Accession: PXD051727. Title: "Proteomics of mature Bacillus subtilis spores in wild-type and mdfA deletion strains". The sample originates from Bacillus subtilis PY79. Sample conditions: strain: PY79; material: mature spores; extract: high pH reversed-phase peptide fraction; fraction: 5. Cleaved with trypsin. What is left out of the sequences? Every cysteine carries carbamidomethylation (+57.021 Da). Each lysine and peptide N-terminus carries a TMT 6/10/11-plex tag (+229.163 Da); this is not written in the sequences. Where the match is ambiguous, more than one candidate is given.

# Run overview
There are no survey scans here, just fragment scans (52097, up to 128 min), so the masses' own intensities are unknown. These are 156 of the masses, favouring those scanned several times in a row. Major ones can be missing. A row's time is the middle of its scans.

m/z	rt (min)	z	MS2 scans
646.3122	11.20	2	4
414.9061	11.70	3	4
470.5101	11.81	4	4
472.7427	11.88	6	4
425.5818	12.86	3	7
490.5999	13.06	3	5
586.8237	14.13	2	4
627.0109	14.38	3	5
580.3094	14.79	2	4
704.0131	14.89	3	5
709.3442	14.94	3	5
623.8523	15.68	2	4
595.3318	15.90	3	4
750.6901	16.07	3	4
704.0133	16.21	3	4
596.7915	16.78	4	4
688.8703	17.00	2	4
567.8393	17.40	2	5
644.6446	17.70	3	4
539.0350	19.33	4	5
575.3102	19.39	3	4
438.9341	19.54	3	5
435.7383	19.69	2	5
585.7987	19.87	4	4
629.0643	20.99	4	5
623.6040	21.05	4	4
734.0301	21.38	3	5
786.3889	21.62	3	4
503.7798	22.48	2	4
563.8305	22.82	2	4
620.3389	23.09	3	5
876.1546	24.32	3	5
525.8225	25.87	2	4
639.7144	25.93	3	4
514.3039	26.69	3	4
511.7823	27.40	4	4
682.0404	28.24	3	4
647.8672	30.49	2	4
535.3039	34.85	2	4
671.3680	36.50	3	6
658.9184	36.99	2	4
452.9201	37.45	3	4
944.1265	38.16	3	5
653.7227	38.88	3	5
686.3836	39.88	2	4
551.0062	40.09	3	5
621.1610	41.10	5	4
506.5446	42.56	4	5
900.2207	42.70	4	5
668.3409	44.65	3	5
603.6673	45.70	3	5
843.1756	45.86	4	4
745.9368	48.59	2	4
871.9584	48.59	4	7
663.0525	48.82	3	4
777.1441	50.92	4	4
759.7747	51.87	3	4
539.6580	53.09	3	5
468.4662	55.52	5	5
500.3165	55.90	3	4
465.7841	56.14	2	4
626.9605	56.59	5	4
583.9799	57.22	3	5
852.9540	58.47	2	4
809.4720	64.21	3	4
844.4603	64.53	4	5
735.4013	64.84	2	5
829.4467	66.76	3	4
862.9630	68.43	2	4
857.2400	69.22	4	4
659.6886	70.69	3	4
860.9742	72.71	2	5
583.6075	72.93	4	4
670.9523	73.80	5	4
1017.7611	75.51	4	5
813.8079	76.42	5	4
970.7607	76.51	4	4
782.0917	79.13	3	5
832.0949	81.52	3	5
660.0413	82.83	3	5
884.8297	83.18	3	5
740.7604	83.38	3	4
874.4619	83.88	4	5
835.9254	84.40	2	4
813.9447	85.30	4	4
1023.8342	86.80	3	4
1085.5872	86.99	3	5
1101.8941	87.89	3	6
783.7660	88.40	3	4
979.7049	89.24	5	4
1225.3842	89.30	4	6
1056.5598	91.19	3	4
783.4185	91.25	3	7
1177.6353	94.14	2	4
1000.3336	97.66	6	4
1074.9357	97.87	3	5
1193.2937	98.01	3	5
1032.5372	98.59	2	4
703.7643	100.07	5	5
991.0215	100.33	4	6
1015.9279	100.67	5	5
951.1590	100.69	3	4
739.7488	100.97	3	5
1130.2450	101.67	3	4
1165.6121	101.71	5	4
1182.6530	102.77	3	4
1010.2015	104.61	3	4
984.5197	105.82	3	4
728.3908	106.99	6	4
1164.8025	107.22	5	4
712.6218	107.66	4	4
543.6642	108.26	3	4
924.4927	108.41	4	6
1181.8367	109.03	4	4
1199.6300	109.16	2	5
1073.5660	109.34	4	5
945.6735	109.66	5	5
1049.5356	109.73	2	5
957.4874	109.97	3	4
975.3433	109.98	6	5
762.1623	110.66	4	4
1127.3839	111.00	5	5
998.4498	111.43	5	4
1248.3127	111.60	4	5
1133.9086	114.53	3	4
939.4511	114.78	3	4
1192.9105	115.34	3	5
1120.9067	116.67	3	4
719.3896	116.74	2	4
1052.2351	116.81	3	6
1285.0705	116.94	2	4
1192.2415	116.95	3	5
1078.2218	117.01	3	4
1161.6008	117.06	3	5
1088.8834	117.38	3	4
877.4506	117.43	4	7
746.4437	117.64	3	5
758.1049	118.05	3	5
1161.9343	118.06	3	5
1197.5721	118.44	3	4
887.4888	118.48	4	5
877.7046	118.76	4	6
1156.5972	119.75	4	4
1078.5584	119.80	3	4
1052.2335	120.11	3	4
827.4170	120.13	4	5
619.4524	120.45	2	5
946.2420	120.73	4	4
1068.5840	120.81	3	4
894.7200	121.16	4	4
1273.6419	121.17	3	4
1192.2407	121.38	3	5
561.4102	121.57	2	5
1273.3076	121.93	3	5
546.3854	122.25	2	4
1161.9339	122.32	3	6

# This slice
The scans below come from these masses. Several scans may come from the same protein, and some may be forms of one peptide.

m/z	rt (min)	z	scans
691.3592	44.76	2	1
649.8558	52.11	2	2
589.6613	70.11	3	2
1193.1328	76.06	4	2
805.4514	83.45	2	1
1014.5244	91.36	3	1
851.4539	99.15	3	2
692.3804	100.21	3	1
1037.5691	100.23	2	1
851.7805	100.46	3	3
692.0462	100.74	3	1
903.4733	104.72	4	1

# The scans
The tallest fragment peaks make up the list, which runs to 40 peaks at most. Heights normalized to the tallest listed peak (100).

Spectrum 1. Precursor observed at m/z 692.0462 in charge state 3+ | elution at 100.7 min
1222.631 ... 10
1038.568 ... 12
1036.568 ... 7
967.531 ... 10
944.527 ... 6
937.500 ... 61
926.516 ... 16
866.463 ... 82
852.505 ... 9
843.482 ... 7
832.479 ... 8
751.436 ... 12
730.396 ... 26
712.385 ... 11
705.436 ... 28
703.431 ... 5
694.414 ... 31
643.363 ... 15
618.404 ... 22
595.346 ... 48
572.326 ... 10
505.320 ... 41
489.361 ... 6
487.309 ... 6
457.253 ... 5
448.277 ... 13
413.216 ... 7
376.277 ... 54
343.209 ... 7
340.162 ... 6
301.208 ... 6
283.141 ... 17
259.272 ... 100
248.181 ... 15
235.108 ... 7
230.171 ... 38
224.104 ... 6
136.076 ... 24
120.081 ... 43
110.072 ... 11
Candidates: {"AFFVGDAVADFSLEK": "99%"}
What each peak is: 866.463 is b6; 937.500 is b7; 376.277 is y1; 595.346 is b3; 120.081 is immonium F; 505.320 is y2; 230.171 is intact tag; 694.414 is b4; 705.436 is y4; 618.404 is y3; 448.277 is b2; 751.436 is b5; 1038.568 is y7; 1222.631 is b10; 967.531 is y6; 852.505 is y5; 1036.568 is b8; 235.108 is internal FS; 487.309 is y2-H2O; 301.208 is b1

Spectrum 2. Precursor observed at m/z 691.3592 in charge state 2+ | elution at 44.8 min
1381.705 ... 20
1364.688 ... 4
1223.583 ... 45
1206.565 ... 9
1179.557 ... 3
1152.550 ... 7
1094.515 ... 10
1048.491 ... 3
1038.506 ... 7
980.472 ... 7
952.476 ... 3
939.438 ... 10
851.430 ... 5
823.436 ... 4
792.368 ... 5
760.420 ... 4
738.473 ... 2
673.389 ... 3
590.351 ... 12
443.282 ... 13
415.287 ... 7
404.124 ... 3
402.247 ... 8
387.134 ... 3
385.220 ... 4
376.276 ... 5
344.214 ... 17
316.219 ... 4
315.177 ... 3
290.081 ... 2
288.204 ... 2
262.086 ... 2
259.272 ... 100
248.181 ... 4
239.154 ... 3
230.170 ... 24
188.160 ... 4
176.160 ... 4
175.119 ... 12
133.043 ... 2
Candidates: {"NVFTCENIR": "99%"}
What each peak is: 230.170 is intact tag; 1381.705 is p; 344.214 is b1; 443.282 is b2; 175.119 is y1; 590.351 is b3; 939.438 is y7; 1094.515 is b7; 402.247 is y3; 980.472 is b6; 1038.506 is y8; 415.287 is a2; 792.368 is y6; 851.430 is b5; 316.219 is a1; 823.436 is a5; 385.220 is y3-NH3; 673.389 is b4-H2O; 404.124 is internal CEN; 952.476 is a6; 288.204 is y2; 133.043 is immonium C(cam)

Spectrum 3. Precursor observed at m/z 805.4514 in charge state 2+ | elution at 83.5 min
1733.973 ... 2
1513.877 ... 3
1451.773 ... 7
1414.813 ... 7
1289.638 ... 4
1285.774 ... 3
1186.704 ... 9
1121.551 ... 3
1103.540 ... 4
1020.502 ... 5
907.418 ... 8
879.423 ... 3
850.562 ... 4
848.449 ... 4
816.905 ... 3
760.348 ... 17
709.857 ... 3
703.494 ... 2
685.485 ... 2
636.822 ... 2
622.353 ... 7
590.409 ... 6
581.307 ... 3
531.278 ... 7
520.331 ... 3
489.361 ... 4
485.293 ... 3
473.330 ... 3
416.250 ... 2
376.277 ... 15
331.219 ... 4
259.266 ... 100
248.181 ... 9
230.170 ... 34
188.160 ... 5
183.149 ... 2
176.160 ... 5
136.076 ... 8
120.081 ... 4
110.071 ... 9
Candidates: {"WDNDFLTIK": "99%"}
What each peak is: 230.170 is intact tag; 760.348 is b4; 376.277 is y1; 907.418 is b5; 531.278 is b2; 590.409 is y3; 1020.502 is b6; 1103.540 is b7-H2O; 850.562 is y5; 489.361 is y2; 120.081 is immonium F; 1121.551 is b7; 879.423 is a5; 685.485 is y4-H2O; 703.494 is y4; 416.250 is b1

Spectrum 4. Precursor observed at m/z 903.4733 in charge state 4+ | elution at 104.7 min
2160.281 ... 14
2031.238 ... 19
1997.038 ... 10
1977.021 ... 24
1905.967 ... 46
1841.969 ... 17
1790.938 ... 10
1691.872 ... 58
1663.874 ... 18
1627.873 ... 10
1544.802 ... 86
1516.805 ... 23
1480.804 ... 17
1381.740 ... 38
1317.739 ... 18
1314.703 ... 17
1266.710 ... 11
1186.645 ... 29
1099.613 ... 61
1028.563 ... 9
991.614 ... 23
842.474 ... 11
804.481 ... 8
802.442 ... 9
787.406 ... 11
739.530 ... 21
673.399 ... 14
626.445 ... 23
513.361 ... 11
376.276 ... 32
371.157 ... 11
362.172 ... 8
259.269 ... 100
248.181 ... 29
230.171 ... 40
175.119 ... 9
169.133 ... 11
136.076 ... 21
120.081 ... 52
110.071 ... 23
Candidates: {"AVLLIHDM(ox)QN(deam)YFVDAFTAGASPVTELSANIR at M+1": "85%", "none of these": "15%"}
What each peak is: 1544.802 is b11; 1099.613 is y10; 1691.872 is b12; 120.081 is immonium F; 1905.967 is b14; 230.171 is intact tag; 1381.740 is b10; 1186.645 is y11; 110.071 is immonium H; 991.614 is b7; 626.445 is b4; 1516.805 is a11; 136.076 is immonium Y; 739.530 is b5; 1317.739 is b10-CH4SO; 1663.874 is a12; 1314.703 is y13; 1841.969 is b14-CH4SO; 1480.804 is b11-CH4SO; 673.399 is y6; 1266.710 is b9; 513.361 is b3; 1790.938 is b13; 1627.873 is b12-CH4SO; 175.119 is y1; 802.442 is y7; 362.172 is internal FVD

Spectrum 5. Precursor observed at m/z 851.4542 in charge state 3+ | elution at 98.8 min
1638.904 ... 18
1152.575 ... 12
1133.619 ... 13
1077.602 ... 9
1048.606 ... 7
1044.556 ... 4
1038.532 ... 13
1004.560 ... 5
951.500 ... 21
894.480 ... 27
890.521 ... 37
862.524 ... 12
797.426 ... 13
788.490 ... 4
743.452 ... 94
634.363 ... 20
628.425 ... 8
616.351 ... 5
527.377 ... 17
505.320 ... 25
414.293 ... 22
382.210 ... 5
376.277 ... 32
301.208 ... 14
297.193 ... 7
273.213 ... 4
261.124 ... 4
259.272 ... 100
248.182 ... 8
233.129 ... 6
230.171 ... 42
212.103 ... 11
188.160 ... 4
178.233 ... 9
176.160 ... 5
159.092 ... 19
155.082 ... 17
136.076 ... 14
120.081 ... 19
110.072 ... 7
Candidates: {"ALLTDFWGPGLNSGPYEEK": "99%"}
What each peak is: 743.452 is b5; 230.171 is intact tag; 890.521 is b6; 376.277 is y1; 894.480 is y5; 505.320 is y2; 414.293 is b2; 951.500 is y6; 634.363 is y3; 159.092 is immonium W; 120.081 is immonium F; 527.377 is b3; 155.082 is internal GP; 136.076 is immonium Y; 301.208 is b1; 1133.619 is b8; 797.426 is y4; 1038.532 is y7; 1152.575 is y8; 862.524 is a6; 212.103 is internal GPG; 628.425 is b4; 233.129 is internal PY-CO; 382.210 is internal PGLN; 616.351 is y3-H2O; 273.213 is a1; 261.124 is internal PY

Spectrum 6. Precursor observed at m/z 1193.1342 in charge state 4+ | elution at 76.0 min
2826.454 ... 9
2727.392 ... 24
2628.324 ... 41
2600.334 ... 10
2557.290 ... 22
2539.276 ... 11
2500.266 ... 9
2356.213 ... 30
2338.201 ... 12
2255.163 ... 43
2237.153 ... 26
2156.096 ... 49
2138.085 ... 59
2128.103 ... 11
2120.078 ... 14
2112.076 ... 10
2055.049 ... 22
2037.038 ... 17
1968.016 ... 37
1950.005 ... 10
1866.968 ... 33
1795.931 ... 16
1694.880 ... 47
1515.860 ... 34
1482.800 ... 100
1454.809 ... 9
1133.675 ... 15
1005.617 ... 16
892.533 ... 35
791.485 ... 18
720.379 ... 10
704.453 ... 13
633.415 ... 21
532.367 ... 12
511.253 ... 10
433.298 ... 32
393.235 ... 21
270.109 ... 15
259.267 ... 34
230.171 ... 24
Candidates: unassigned

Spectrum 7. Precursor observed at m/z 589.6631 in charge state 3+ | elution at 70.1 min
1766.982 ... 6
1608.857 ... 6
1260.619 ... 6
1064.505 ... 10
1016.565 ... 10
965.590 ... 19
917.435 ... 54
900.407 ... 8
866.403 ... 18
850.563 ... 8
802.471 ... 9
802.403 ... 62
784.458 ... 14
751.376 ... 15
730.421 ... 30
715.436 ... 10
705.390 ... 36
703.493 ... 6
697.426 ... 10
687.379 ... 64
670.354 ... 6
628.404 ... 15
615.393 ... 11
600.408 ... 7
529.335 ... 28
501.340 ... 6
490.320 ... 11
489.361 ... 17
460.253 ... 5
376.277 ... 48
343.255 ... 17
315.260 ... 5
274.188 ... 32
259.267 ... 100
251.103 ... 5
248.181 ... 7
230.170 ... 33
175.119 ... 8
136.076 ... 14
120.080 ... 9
Compared with scan 3, the neutral mass is about 157.08 Da heavier. Recurring here: scan 3's y1, y2, y4 and y5. Shifted by that mass: that scan's b4 to 917.435 (b5 here), b5 to 1064.505 (b6 here).
Candidates: {"RWDN(deam)DFLTIK": "99%"}
What each peak is: 687.379 is b3; 802.403 is b4; 917.435 is b5; 376.277 is y1; 230.170 is intact tag; 965.590 is y6; 489.361 is y2; 1064.505 is b6; 120.080 is immonium F; 850.563 is y5; 900.407 is b5-NH3; 670.354 is b3-NH3; 1766.982 is p; 1260.619 is b8-H2O; 703.493 is y4

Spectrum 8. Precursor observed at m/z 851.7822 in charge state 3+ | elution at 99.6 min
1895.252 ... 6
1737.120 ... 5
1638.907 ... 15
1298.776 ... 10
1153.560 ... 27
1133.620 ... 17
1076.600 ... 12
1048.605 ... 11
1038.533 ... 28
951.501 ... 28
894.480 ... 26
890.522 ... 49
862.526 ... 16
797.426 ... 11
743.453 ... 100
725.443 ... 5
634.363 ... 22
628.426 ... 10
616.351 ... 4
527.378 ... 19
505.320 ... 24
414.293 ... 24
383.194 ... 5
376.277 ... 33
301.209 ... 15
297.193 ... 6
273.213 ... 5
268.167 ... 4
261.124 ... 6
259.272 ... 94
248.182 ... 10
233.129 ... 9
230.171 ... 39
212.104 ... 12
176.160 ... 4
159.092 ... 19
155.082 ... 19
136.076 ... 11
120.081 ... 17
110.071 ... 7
Compared with scan 5, the neutral mass is about 0.98 Da heavier. Recurring here: that scan's b8, y1, y2, y3, y4, y5, y6 and y7. Shifted by that mass: scan 5's y8 to 1153.560.
Candidates: {"ALLTDFWGPGLN(deam)SGPYEEK": "98%"}
What each peak is: 743.453 is b5; 890.522 is b6; 230.171 is intact tag; 376.277 is y1; 1038.533 is y7; 951.501 is y6; 1153.560 is y8; 894.480 is y5; 505.320 is y2; 414.293 is b2; 634.363 is y3; 527.378 is b3; 155.082 is internal GP; 159.092 is immonium W; 1133.620 is b8; 120.081 is immonium F; 862.526 is a6; 301.209 is b1; 1076.600 is b7; 212.104 is internal GPG; 797.426 is y4; 136.076 is immonium Y; 1048.605 is a7; 628.426 is b4; 233.129 is internal PY-CO; 261.124 is internal PY; 273.213 is a1; 383.194 is internal PGLN(deam); 725.443 is b5-H2O; 268.167 is internal PGL; 616.351 is y3-H2O

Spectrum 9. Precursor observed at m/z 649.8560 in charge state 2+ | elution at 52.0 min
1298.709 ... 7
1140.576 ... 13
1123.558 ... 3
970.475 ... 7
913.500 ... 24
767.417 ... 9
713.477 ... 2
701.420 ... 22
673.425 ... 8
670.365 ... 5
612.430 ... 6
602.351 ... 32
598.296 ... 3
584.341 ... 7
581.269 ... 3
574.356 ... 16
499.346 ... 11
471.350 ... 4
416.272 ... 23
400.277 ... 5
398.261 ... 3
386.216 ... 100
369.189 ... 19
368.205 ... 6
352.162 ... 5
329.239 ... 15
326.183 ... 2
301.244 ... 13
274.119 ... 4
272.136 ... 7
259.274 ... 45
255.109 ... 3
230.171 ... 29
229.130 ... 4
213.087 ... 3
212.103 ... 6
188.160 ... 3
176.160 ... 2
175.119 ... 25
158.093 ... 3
Candidates: {"VSWVPDPNR": "99%"}
What each peak is: 386.216 is y3; 602.351 is b3; 230.171 is intact tag; 175.119 is y1; 913.500 is b6; 416.272 is b2; 701.420 is b4; 369.189 is y3-NH3; 574.356 is a3; 329.239 is b1; 301.244 is a1; 673.425 is a4; 272.136 is y2-NH3; 970.475 is y8; 584.341 is b3-H2O; 1298.709 is p; 212.103 is internal PN; 368.205 is y3-H2O; 274.119 is internal SW; 581.269 is y5-NH3; 158.093 is y1-NH3; 398.261 is b2-H2O; 213.087 is internal PD; 598.296 is y5

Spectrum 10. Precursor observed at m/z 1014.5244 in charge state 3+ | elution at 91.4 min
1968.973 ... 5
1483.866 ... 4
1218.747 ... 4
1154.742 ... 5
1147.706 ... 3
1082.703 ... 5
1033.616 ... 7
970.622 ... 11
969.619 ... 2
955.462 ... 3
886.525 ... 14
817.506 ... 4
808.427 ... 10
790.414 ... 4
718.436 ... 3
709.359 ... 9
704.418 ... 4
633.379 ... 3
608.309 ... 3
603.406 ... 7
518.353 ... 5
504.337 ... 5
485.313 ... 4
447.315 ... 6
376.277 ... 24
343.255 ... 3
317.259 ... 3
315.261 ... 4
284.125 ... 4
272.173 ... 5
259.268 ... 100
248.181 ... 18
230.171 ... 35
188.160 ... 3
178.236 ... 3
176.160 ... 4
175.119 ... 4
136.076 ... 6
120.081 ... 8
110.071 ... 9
Candidates: {"CAFTVM(ox)TDSLLDQLQNAPADVQK at M+2": "85%", "none of these": "15%"}
What each peak is: 230.171 is intact tag; 376.277 is y1; 886.525 is y6; 808.427 is b5; 709.359 is b4; 120.081 is immonium F; 603.406 is y3; 1968.973 is b15; 504.337 is y2; 284.125 is internal PAD; 790.414 is b5-H2O; 608.309 is b3; 955.462 is b6; 718.436 is y4

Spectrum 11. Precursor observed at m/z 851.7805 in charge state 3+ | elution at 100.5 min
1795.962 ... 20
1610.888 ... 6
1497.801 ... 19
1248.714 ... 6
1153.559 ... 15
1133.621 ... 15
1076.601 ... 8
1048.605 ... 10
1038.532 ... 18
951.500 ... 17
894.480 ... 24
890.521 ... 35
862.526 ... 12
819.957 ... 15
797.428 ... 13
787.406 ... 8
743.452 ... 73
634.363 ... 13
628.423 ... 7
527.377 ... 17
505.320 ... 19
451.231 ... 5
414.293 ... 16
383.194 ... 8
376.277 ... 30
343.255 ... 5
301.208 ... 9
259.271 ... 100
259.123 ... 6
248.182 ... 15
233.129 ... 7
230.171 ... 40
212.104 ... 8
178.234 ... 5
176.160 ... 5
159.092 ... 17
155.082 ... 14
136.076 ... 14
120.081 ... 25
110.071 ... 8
The same precursor as scan 8. Shared peaks include that scan's y1, y2, y3, y4, y5, y6, y7 and y8.
Candidates: {"ALLTDFWGPGLN(deam)SGPYEEK": "98%"}
What each peak is: 743.452 is b5; 230.171 is intact tag; 890.521 is b6; 376.277 is y1; 120.081 is immonium F; 894.480 is y5; 1497.801 is b12-H2O; 505.320 is y2; 1038.532 is y7; 159.092 is immonium W; 527.377 is b3; 951.500 is y6; 414.293 is b2; 1153.559 is y8; 1133.621 is b8; 155.082 is internal GP; 136.076 is immonium Y; 797.428 is y4; 634.363 is y3; 862.526 is a6; 1048.605 is a7; 301.208 is b1; 1076.601 is b7; 383.194 is internal PGLN(deam); 212.104 is internal GPG; 628.423 is b4

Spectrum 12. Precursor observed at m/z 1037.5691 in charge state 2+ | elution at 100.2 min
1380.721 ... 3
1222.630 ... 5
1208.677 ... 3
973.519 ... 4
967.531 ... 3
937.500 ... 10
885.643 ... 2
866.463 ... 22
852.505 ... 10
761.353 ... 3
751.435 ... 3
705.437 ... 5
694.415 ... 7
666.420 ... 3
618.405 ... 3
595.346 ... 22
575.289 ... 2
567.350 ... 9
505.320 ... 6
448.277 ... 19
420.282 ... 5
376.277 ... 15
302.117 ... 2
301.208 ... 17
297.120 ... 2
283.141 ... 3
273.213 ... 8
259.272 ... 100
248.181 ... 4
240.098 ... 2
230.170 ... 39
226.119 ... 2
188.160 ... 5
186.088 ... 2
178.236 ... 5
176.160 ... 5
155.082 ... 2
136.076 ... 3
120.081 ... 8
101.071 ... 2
The same neutral mass as scan 1, in a different charge state. Shared peaks include that scan's b7, b10, y1, y2, y3, y4, y5 and y6.
Candidates: {"AFFVGDAVADFSLEK": "99%"}
What each peak is: 230.170 is intact tag; 866.463 is b6; 595.346 is b3; 448.277 is b2; 301.208 is b1; 376.277 is y1; 852.505 is y5; 937.500 is b7; 567.350 is a3; 273.213 is a1; 120.081 is immonium F; 694.415 is b4; 505.320 is y2; 420.282 is a2; 1222.630 is b10; 705.437 is y4; 618.405 is y3; 666.420 is a4; 1208.677 is y9; 751.435 is b5; 1380.721 is y11; 967.531 is y6

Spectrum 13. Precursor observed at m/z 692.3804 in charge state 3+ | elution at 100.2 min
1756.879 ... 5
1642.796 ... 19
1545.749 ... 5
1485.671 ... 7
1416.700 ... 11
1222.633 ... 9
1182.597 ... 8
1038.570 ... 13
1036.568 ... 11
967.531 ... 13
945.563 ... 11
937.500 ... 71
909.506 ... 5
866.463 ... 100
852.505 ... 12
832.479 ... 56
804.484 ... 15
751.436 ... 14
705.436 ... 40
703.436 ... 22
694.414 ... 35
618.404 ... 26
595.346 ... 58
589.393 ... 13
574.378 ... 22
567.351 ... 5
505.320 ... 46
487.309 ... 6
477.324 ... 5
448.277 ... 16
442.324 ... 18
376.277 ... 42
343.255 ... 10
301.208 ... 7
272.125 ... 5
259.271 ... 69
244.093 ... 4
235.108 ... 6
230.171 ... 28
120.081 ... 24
Candidates: {"AFFVGDAVADFSLEK at M+1": "99%"}
What each peak is: 866.463 is b6; 937.500 is b7; 595.346 is b3; 505.320 is y2; 376.277 is y1; 705.436 is y4; 694.414 is b4; 230.171 is intact tag; 618.404 is y3; 120.081 is immonium F; 448.277 is b2; 751.436 is b5; 1038.570 is y7; 967.531 is y6; 852.505 is y5; 1036.568 is b8; 1222.633 is b10; 301.208 is b1; 235.108 is internal FS; 487.309 is y2-H2O; 909.506 is a7; 272.125 is internal VGD; 567.351 is a3; 244.093 is internal GDA

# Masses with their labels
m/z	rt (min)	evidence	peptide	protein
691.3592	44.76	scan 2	NVFTCENIR	dhbB
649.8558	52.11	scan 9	VSWVPDPNR	dhbB
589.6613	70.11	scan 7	RWDN(deam)DFLTIK	iolW
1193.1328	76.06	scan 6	no label	-
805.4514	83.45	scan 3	WDNDFLTIK	iolW
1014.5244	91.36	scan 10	CAFTVM(ox)TDSLLDQLQNAPADVQK at M+2	dhbB
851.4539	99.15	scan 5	ALLTDFWGPGLNSGPYEEK	dhbB
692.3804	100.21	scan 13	AFFVGDAVADFSLEK at M+1	dhbB
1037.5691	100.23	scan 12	AFFVGDAVADFSLEK	dhbB
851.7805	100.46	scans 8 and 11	ALLTDFWGPGLN(deam)SGPYEEK	dhbB
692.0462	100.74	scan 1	AFFVGDAVADFSLEK	dhbB
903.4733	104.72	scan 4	AVLLIHDM(ox)QN(deam)YFVDAFTAGASPVTELSANIR at M+1	dhbB

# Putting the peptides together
- Scans 1, 2, 4, 5, 8, 9, 10, 11, 12 and 13: 6 peptides of Isochorismatase (dhbB, P45743). These scans cover residues 22-61, 89-107, 171-185, 197-219 and 228-236 of its 312 residues.
- Scans 3 and 7: 2 peptides of scyllo-inositol 2-dehydrogenase (NADP(+)) IolW (iolW, O32223). These scans cover residues 134-143 of its 358 residues.